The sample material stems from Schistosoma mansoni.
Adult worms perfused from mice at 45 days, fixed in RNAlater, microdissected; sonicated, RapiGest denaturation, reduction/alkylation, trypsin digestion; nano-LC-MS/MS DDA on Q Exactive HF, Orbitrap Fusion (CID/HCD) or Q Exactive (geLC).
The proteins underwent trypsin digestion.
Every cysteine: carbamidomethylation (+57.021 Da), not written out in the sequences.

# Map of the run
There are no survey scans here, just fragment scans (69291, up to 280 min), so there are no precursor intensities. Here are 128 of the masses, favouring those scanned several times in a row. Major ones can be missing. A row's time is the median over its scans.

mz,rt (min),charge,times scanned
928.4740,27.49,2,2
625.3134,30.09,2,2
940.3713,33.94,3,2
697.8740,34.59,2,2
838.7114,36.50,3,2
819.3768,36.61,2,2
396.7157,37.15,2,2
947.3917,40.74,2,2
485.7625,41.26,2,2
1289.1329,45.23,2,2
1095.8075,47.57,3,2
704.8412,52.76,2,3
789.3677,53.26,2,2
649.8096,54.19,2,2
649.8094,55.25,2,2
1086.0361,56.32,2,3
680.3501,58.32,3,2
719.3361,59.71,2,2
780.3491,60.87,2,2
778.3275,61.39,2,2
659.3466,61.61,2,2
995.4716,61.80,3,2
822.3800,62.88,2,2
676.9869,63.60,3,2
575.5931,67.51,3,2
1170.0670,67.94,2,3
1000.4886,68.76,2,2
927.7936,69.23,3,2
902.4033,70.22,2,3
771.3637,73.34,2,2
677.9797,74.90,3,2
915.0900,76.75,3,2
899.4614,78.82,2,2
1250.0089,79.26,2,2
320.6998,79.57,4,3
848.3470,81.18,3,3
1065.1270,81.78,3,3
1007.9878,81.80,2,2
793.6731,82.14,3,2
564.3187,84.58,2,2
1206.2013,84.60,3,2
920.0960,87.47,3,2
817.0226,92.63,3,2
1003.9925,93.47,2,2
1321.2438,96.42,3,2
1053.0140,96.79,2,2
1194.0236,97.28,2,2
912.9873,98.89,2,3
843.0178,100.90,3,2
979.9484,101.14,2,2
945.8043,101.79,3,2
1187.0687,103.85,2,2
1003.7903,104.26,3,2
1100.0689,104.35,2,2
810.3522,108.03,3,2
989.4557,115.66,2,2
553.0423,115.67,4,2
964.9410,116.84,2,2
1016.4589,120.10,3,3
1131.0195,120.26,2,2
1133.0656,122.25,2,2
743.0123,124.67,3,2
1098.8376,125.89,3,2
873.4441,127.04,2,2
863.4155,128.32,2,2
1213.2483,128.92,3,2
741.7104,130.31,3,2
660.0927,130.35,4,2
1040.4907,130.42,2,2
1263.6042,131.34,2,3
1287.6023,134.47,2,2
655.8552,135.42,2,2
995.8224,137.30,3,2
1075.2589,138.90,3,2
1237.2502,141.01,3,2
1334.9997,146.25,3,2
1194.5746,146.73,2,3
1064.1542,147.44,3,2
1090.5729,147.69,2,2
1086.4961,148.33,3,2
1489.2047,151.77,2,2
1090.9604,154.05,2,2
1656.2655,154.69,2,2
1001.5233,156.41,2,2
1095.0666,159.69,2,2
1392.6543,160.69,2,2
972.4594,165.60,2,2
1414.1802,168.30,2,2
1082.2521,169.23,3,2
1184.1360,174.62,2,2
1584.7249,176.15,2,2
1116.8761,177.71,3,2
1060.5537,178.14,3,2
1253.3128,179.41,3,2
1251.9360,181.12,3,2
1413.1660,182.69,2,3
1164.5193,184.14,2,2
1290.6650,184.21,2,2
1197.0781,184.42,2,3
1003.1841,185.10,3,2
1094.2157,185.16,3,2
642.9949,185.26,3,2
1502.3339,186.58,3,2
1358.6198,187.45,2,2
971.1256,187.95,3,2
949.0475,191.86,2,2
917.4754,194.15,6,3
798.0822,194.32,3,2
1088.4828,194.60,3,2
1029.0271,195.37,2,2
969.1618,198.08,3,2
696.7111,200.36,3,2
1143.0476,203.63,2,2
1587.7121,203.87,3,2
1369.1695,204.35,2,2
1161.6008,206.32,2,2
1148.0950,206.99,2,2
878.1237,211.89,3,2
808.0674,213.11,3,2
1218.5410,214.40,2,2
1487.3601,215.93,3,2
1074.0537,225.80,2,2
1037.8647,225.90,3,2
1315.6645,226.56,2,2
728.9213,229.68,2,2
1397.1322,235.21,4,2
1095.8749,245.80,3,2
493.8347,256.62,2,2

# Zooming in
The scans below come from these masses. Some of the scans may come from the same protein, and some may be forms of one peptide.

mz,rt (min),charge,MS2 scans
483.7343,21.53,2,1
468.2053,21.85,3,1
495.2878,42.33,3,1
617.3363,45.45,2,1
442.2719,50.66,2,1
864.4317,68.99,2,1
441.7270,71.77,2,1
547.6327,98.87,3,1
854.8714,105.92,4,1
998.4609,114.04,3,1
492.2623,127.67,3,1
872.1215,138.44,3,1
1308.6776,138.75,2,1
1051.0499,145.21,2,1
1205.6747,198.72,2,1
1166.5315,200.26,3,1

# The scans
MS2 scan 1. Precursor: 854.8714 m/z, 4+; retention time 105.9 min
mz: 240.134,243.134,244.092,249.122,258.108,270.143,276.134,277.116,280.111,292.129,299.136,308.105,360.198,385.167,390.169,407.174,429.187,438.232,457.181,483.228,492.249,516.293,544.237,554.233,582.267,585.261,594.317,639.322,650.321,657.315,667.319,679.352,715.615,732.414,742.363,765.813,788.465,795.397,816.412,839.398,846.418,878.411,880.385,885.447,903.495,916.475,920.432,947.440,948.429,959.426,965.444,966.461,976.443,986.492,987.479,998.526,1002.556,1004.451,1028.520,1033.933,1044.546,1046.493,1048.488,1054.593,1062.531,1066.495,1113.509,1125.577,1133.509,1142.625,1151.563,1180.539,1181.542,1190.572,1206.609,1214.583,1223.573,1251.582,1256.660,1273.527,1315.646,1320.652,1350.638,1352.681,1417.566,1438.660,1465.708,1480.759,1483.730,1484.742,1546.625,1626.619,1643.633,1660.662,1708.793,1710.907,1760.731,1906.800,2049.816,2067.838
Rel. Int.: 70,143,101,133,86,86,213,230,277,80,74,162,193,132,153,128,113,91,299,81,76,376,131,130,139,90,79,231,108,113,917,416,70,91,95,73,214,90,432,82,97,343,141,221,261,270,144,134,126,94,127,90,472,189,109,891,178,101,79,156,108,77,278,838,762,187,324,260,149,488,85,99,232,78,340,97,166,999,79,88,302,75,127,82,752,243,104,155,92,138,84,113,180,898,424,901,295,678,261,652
Interpreted peaks: no ion series assigned
Peptide: no reliable match

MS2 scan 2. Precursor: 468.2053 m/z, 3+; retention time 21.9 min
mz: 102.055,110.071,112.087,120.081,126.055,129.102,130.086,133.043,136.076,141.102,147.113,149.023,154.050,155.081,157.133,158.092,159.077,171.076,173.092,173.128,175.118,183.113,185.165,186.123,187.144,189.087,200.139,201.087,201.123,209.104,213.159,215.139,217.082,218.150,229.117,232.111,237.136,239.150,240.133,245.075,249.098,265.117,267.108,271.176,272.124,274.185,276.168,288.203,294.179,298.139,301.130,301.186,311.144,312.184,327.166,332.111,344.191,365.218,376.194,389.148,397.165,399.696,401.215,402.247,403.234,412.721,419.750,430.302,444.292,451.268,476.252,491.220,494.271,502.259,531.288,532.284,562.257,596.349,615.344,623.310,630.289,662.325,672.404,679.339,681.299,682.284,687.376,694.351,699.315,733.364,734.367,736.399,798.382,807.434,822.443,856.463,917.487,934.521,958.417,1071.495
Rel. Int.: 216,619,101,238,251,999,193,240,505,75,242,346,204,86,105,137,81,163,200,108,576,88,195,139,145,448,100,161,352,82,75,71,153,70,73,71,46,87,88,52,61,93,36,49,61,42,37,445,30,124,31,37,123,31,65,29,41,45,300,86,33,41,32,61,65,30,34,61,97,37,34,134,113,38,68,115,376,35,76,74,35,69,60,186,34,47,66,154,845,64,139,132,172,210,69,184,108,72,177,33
Interpreted peaks: imm(E) 102.055; imm(H) 110.071; imm(R-NH3) 112.087; imm(C(cam)) 133.043; y1-NH3 158.092; y1 175.118; a2 189.087; b2 217.082; b3 332.111; y3 376.194; int DLC 389.148; int CVH 397.165; y7^2 399.696; y4 491.220; y5 562.257; y6-H2O 681.299; y6-NH3 682.284; y6 699.315; y7 798.382; y8 958.417; y9 1071.495
Peptide: SEDLCVHADSNR
Match probability: 0.99
Probable co-eluting peptide: KALEVGYR (2+), giving b2 200.139; y4 494.271; y5 623.310; y6 736.399; y7 807.434

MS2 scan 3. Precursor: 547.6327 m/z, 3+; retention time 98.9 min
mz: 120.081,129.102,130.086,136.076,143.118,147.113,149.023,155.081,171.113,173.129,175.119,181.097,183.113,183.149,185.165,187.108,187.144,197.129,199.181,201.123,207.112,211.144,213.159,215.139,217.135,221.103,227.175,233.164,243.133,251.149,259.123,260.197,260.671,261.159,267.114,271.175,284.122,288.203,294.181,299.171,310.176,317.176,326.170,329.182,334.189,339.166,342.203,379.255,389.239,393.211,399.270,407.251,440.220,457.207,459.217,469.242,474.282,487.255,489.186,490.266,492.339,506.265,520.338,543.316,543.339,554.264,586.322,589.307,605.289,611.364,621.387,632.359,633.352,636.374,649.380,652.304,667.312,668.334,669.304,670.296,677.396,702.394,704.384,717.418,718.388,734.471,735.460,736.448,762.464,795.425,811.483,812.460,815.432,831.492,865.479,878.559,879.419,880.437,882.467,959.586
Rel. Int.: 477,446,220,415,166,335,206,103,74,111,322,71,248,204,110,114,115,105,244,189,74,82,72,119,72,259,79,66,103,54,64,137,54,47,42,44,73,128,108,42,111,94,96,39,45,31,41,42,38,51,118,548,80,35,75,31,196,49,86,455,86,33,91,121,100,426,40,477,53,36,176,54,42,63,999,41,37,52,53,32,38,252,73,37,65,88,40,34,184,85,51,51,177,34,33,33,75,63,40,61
Interpreted peaks: y1-H2O 129.102; y1-NH3 130.086; imm(Y) 136.076; y1 147.113; b4^2 260.671; y2 310.176; int PID 326.170; a3 379.255; b3-H2O 389.239; y3-CH4SO 393.211; b3 407.251; y7^2 440.220; y3 457.207; y4-CH4SO 490.266; a4 492.339; b4 520.338; y4 554.264; y5-CH4SO 605.289; a5 621.387; b5-NH3 632.359; b5 649.380; y5 669.304; a6 734.471; b6 762.464; y7-CH4SO 815.432; y7 879.419
Peptide: RLHIEIPIDPM[+15.9949]YK
Match probability: 0.99

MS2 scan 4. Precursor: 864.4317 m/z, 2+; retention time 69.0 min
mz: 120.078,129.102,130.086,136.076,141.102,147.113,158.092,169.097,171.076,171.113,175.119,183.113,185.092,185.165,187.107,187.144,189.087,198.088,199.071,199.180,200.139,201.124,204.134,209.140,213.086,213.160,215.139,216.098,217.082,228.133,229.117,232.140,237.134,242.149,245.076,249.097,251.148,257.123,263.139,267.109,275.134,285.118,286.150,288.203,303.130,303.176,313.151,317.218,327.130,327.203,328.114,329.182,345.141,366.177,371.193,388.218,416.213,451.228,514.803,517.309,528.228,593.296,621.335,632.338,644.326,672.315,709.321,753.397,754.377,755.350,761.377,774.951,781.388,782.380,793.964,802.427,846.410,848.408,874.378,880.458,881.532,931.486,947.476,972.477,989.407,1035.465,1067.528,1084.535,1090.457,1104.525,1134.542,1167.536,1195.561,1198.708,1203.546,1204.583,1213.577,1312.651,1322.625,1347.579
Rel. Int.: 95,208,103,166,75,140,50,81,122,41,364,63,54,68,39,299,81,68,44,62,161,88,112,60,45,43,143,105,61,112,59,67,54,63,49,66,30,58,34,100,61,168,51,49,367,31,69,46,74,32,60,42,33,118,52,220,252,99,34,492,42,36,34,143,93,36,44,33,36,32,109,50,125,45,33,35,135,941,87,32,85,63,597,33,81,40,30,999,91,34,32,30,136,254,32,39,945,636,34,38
Interpreted peaks: y1-NH3 158.092; int VS-H2O 169.097; b2-H2O 171.076; y1 175.119; int IV-CO 185.165; int VS 187.107; int TL-CO 187.144; b2 189.087; int TN-H2O 198.088; int SE-H2O 199.071; int NI-CO 200.139; int VE-CO 201.124; int HV-CO 209.140; int IV 213.160; int TL 215.139; int TN 216.098; int SE 217.082; int NI 228.133; int VE 229.117; int HV 237.134; int LQ 242.149; int ED 245.076; int EH-H2O 249.097; int EH 267.109; a3 275.134; b3-H2O 285.118; y2-NH3 286.150; b3 303.130; y2 303.176; int NIV 327.203; int TNI 329.182; int VEH 366.177; a4 388.218; b4 416.213; y4 517.309; y5 632.338; b6 644.326; y6 761.377; b7 781.388; y7 848.408; b8 880.458; y8 947.476; y9 1084.535; y10-H2O 1195.561; y10 1213.577; y11 1312.651
Peptide: STNIVEHVSEDTLQR
Match probability: 0.99

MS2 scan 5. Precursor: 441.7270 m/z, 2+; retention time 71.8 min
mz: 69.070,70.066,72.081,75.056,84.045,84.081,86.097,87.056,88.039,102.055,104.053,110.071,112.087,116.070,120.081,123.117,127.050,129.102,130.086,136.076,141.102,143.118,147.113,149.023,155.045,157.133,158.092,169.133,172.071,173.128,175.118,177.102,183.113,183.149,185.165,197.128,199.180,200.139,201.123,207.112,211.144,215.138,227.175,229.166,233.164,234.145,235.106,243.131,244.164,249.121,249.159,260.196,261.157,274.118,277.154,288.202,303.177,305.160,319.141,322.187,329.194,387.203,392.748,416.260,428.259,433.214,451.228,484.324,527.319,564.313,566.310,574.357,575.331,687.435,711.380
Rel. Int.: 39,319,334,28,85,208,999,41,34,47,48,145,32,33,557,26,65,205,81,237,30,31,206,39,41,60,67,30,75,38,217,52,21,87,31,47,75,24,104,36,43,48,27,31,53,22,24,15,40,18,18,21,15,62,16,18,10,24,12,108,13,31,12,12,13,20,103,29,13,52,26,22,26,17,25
Interpreted peaks: imm(E-H2O) 84.045; imm(L/I) 86.097; imm(N) 87.056; imm(E) 102.055; imm(R-NH3) 112.087; imm(F) 120.081; b2-NH3 155.045; y1-NH3 158.092; b2 172.071; y1 175.118; y2-NH3 305.160; b3 319.141; y2 322.187; p-NH3^2 433.214; y3 451.228; y4 564.313; y5 711.380
Peptide: GNFIEFR
Match probability: 0.98

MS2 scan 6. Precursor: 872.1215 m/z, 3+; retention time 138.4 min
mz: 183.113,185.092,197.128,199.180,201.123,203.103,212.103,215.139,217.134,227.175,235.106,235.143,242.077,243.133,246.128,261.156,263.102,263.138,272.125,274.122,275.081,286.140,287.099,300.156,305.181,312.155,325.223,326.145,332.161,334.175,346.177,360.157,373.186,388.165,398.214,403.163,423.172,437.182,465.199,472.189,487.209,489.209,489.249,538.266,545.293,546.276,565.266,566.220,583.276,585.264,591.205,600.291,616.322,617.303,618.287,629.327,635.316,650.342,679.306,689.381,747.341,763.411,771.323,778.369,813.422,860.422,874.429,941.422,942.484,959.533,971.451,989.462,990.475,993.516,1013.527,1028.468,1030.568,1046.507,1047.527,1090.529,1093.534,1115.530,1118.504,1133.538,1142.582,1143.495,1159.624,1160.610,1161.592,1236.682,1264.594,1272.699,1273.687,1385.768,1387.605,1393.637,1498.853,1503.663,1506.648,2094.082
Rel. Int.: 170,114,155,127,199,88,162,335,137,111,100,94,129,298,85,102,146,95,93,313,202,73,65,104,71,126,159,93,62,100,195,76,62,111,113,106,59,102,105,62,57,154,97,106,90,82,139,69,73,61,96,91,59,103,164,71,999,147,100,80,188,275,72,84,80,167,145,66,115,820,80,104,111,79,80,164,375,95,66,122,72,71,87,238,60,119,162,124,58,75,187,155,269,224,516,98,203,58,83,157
Interpreted peaks: a2 215.139; b2 243.133; int DGV 272.125; int NDG 287.099; int PVK 325.223; int PNN 326.145; int CNL 388.165; b3 403.163; int PNNY 489.209; y4 538.266; y5-NH3 618.287; y5 635.316; y6 763.411; y8 959.533; y9-NH3 1013.527; y9 1030.568; y10-NH3 1142.582; y10 1159.624; y11 1272.699; y12 1385.768; y13 1498.853
Peptide: LECNLTNDGVLLLEAPVKPNNYK
Match probability: 0.99

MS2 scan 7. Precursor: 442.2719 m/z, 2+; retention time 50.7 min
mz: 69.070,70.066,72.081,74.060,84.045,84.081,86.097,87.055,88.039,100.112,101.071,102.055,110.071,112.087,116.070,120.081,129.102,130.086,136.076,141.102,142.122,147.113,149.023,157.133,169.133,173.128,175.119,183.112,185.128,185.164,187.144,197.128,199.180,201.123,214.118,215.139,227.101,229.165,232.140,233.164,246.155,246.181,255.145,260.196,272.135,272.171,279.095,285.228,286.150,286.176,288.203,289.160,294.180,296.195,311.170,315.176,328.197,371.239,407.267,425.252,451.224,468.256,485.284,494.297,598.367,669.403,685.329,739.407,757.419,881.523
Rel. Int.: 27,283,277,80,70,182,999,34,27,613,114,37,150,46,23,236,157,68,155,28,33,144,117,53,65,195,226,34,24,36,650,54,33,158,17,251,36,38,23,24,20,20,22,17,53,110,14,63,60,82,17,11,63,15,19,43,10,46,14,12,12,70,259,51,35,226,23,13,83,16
Interpreted peaks: imm(P) 70.066; imm(V) 72.081; a1 74.060; imm(L/I) 86.097; imm(N) 87.055; imm(R-NH3) 112.087; int IA-CO 157.133; y1 175.119; int IA 185.128; a2 187.144; b2-H2O 197.128; int VN 214.118; b2 215.139; y2-NH3 272.135; b3 286.176; y2 289.160; int PVN 311.170; y4-NH3 468.256; y4 485.284; y5 598.367; y6 669.403
Peptide: TIAIPVNR
Match probability: 0.99

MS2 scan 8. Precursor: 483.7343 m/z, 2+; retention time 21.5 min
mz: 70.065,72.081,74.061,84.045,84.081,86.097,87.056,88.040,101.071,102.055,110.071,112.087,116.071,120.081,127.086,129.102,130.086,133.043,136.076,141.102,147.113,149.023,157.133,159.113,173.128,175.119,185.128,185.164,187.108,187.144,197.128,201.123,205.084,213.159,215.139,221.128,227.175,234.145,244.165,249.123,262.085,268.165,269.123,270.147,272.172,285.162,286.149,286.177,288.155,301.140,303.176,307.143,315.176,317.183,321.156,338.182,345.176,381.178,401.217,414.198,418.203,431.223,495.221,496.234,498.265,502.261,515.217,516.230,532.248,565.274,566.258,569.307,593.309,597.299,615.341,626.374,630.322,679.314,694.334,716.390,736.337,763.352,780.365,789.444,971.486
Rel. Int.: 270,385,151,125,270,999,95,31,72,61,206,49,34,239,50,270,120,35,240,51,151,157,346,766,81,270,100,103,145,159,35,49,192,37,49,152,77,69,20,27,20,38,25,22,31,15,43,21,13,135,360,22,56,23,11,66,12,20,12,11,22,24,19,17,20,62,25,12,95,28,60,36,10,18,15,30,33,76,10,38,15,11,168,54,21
Interpreted peaks: imm(V) 72.081; imm(T) 74.061; imm(Q-NH3) 84.045; imm(N) 87.056; imm(D) 88.040; imm(Q) 101.071; imm(R-NH3) 112.087; imm(F) 120.081; a2 159.113; y1 175.119; b2 187.108; b3-H2O 270.147; y2-NH3 286.149; b3 288.155; y2 303.176; y3 418.203; y4-NH3 515.217; y4 532.248; y5 679.314; y6 780.365
Peptide: SVTFNDQR
Match probability: 0.99
Probable co-eluting peptide: AITIANM[+15.9949]SK (2+), giving y1 147.113; b2 185.128; y2 234.145; b3 286.177; y3 381.178; y4 495.221; y5 566.258

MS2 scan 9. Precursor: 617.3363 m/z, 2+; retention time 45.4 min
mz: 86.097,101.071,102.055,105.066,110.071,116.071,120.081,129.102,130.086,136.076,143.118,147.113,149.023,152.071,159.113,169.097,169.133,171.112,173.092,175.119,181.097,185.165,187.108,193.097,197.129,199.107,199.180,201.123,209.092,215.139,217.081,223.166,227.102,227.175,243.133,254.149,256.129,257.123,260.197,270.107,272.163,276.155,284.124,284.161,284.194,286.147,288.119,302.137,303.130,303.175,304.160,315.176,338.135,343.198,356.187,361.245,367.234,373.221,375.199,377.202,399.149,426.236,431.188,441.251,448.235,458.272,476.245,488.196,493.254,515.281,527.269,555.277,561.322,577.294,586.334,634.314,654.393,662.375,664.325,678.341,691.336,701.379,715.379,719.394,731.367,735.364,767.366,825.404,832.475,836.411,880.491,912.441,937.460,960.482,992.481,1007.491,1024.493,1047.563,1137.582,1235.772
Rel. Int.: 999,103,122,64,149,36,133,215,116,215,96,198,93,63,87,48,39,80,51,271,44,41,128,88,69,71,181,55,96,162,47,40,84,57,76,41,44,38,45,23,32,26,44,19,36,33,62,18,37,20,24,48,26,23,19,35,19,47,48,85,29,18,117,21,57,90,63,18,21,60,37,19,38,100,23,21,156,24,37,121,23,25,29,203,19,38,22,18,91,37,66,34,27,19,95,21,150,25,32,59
Interpreted peaks: imm(L/I) 86.097; imm(Q) 101.071; imm(E) 102.055; y1-H2O 129.102; y1-NH3 130.086; y1 147.113; a2 159.113; b2-H2O 169.097; b2 187.108; b3-H2O 256.129; y2 276.155; int ATE-H2O 284.124; int ATE 302.137; int SSQ 303.130; int GTLA 343.198; y3 377.202; y4 448.235; b5 515.281; b6-NH3 555.277; y5 561.322; y6 662.375; y7-H2O 701.379; y7 719.394; y8 832.475; y10 1047.563
Peptide: VSSQIGTLATEK
Match probability: 0.99
Probable co-eluting peptide: IIEATDAISTTAHSHQR (3+), giving y1 175.119; b2 227.175; y2 303.175; y4 527.269; y5 664.325; y6 735.364; y7 836.411; y8 937.460; y9 1024.493; y10 1137.582

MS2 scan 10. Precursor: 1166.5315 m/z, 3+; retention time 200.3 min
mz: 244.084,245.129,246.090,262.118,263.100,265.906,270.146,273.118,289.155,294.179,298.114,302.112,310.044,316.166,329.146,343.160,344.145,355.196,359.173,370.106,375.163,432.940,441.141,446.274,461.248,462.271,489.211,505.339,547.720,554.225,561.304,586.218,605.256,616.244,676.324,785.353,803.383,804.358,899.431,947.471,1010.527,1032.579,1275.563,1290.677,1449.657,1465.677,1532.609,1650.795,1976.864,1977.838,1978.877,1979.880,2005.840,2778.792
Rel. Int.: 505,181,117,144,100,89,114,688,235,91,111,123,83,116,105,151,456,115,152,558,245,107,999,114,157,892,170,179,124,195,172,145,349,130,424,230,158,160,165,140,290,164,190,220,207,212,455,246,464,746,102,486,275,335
Interpreted peaks: b3 344.145; y3 446.274; y4 561.304; b5 605.256; y5 676.324; y11 1465.677
Peptide: DVENFPNYNNSILPYHDNWFNEVDDWIK
Match probability: 0.90

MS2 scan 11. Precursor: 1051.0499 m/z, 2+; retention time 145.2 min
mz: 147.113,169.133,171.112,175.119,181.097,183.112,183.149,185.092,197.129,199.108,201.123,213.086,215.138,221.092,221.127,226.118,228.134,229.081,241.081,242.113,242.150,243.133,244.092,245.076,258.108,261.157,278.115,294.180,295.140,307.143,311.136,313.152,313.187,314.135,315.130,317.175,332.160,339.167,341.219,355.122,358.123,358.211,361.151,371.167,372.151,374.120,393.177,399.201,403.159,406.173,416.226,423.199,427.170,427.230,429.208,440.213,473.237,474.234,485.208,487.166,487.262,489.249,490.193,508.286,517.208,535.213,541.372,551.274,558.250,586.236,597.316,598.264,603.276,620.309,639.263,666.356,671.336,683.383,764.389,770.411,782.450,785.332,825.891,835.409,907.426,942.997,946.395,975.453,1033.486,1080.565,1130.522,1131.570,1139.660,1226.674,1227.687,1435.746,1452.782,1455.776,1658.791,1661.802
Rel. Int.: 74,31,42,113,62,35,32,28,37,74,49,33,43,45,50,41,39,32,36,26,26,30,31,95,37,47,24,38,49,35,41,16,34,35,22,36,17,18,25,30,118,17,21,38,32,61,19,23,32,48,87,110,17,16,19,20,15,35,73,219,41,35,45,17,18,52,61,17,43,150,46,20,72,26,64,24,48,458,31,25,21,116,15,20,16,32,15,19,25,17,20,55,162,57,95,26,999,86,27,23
Interpreted peaks: no ion series assigned
Peptide: not identified

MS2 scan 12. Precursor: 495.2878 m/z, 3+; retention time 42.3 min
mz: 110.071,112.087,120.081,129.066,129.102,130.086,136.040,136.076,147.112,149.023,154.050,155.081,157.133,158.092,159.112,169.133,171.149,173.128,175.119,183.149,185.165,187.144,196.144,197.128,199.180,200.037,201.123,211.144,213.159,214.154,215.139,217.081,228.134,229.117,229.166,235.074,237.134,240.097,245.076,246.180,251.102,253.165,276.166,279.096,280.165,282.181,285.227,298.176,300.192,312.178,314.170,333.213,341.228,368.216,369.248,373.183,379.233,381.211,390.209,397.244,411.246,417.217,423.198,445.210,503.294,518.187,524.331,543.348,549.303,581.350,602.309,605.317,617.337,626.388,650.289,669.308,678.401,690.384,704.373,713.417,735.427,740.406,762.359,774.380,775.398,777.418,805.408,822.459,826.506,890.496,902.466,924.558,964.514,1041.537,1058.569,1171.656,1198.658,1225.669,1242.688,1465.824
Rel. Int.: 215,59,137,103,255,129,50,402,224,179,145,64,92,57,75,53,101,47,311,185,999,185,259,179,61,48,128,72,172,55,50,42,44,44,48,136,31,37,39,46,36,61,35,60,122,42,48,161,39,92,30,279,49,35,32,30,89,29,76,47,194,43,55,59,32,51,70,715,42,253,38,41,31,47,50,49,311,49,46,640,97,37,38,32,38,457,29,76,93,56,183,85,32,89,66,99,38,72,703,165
Interpreted peaks: imm(R-NH3) 112.087; y1-NH3 158.092; y1 175.119; a2 214.154; y2 276.166; y3-NH3 373.183; y3 390.209; y4 503.294; y5 617.337; y6 704.373; y7 805.408; y8 902.466; b9-NH3 964.514; y9-NH3 1041.537; y9 1058.569; y10 1171.656; y11-NH3 1225.669; y11 1242.688
Peptide: QIAIRPTSNINTR
Match probability: 0.90

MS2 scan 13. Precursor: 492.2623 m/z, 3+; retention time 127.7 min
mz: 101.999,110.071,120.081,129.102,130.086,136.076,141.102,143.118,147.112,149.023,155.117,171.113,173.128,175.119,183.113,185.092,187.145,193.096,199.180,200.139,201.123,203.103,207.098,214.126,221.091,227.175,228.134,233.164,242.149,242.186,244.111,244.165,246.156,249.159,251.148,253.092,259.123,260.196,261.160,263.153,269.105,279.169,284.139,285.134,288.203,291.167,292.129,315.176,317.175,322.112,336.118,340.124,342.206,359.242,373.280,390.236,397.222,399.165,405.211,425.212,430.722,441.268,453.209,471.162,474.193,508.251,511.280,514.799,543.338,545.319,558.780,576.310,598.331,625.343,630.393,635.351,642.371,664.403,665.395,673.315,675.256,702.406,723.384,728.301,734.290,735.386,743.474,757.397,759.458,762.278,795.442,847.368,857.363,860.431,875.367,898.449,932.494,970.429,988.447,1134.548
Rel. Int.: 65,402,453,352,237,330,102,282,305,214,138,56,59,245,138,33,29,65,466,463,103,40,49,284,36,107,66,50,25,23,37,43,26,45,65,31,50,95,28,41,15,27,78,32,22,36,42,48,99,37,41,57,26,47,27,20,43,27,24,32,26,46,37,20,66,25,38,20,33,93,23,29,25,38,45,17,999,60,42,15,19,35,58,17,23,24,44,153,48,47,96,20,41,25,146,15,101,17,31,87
Interpreted peaks: imm(H) 110.071; imm(F) 120.081; y1-H2O 129.102; y1-NH3 130.086; y1 147.112; y3^2 187.145; a2 200.139; b2 228.134; y2-H2O 242.186; y2 260.196; int SGF 292.129; int SDH-H2O 322.112; int SDH 340.124; y3 373.280; int SGFL 405.211; int ISDH 453.209; int SDHM 471.162; y10-H2O^2 558.780; y6 664.403; y7 795.442; y8 932.494
Peptide: NIISDHMSGFLLK
Match probability: 0.99

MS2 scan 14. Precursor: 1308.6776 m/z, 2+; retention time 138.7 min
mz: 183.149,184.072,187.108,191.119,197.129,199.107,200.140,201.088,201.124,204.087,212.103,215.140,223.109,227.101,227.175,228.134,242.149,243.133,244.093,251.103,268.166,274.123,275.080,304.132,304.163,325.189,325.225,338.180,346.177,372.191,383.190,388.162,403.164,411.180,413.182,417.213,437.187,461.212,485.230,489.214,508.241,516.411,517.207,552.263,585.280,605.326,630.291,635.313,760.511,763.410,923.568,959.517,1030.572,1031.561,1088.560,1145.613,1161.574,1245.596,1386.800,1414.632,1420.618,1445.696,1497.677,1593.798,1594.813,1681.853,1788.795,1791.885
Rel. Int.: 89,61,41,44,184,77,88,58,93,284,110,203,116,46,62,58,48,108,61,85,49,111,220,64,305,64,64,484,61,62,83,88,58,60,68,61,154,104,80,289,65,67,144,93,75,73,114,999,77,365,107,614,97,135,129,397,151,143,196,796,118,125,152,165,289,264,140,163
Interpreted peaks: a2 215.140; b2 243.133; int APV 268.166; int PVK 325.225; int CNL 388.162; b3 403.164; a4 489.214; b4 517.207; b5 630.291; y5 635.313; y6 763.410; y9 1030.572
Peptide: LECNLTNDGVLLLEAPVKPNNYK isolated at M+2
Match probability: 0.55
Could also be: LECNLTN[+0.9840]DGVLLLEAPVKPNNYK isolated at M+1 [0.35]
Either deamidation, or the instrument picked a heavier isotope.

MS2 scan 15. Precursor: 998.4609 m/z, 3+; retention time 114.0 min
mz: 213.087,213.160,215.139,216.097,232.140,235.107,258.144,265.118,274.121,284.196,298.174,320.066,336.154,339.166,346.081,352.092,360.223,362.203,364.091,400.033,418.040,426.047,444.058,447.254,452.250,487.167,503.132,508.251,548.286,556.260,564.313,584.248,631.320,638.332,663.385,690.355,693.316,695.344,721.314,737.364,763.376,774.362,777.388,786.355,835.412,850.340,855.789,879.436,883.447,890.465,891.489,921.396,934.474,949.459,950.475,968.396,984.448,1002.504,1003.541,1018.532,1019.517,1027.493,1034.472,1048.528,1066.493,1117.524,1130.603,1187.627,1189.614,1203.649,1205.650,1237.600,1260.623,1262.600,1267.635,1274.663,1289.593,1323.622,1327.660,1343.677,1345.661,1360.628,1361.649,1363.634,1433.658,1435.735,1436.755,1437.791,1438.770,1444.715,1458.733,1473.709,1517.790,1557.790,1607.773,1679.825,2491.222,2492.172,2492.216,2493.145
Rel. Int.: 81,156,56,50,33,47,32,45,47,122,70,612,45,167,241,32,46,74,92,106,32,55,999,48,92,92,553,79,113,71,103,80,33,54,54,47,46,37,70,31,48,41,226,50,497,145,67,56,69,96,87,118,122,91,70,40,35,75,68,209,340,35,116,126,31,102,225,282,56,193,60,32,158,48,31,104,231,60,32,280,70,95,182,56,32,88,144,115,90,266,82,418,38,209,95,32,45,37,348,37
Interpreted peaks: no ion series assigned
Peptide: none found

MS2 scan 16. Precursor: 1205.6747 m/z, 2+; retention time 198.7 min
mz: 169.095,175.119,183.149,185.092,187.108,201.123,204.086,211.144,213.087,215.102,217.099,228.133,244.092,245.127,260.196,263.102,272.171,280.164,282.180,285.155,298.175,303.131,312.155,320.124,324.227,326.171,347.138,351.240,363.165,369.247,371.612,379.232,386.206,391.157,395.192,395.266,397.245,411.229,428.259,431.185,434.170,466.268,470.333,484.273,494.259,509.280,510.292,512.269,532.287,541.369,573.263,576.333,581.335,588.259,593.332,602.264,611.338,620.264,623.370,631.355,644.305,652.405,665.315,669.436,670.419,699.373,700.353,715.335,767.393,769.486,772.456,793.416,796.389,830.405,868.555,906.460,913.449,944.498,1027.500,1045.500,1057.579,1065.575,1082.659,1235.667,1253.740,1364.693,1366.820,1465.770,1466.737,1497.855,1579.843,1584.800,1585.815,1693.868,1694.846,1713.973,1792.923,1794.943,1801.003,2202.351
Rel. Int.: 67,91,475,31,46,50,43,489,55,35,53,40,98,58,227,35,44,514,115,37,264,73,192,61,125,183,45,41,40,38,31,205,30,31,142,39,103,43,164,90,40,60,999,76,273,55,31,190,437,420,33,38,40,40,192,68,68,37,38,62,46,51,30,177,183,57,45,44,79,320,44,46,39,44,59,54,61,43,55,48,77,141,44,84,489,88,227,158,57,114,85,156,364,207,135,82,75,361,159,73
Interpreted peaks: a2 187.108; b2 215.102; y2 260.196; int PLS-H2O 280.164; int APL 282.180; int IGN 285.155; int PLS 298.175; int SSQ 303.131; b3 312.155; int PLL 324.227; int DPL 326.171; int SQM 347.138; int APLL 395.266; int PLSV 397.245; int SSQM 434.170; y4 470.333; a5 484.273; b5-H2O 494.259; b5 512.269; y5 541.369; b6-H2O 593.332; b6 611.338; y6-H2O 652.405; y6 670.419; b8-H2O 767.393; y7 769.486; y8 868.555; b9 913.449; y12 1253.740; y13 1366.820; y14 1497.855
Peptide: VDPLSVSSQMIGNTLVVEAPLLK
Match probability: 0.90

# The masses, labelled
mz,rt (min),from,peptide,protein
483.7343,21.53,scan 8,SVTFNDQR,SHSP domain-containing protein (A0A5K4F2Q3)
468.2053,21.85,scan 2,SEDLCVHADSNR,SHSP domain-containing protein (A0A5K4F2Q3)
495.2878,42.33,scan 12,QIAIRPTSNINTR,SHSP domain-containing protein (A0A5K4F2Q3)
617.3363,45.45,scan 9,VSSQIGTLATEK,Phosphomannomutase (G4VLR0)
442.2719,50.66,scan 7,TIAIPVNR,SHSP domain-containing protein (A0A5K4F2Q3)
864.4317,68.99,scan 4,STNIVEHVSEDTLQR,Phosphomannomutase (G4VLR0)
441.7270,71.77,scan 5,GNFIEFR,Phosphomannomutase (G4VLR0)
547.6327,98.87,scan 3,RLHIEIPIDPM[+15.9949]YK,SHSP domain-containing protein (A0A5K4F2Q3)
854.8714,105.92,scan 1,unassigned,-
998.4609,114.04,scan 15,unassigned,-
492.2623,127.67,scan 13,NIISDHMSGFLLK,Phosphomannomutase (G4VLR0)
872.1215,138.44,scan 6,LECNLTNDGVLLLEAPVKPNNYK,SHSP domain-containing protein (A0A5K4F2Q3)
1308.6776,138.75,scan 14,LECNLTNDGVLLLEAPVKPNNYK isolated at M+2 (uncertain),SHSP domain-containing protein (A0A5K4F2Q3)
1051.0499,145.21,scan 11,unassigned,-
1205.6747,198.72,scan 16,VDPLSVSSQMIGNTLVVEAPLLK,SHSP domain-containing protein (A0A5K4F2Q3)
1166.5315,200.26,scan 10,DVENFPNYNNSILPYHDNWFNEVDDWIK,SHSP domain-containing protein (A0A5K4F2Q3)

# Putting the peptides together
- Scans 2, 3, 6, 7, 8, 10, 12, 14 and 16: 8 peptides of SHSP domain-containing protein (A0A5K4F2Q3). These scans cover residues 6-13, 28-55, 199-242, 269-293 and 326-348 of its 350 residues.
- Scans 4, 5, 9 and 13: 4 peptides of Phosphomannomutase (G4VLR0). These scans cover residues 20-32, 50-61, 82-96 and 115-121 of its 245 residues.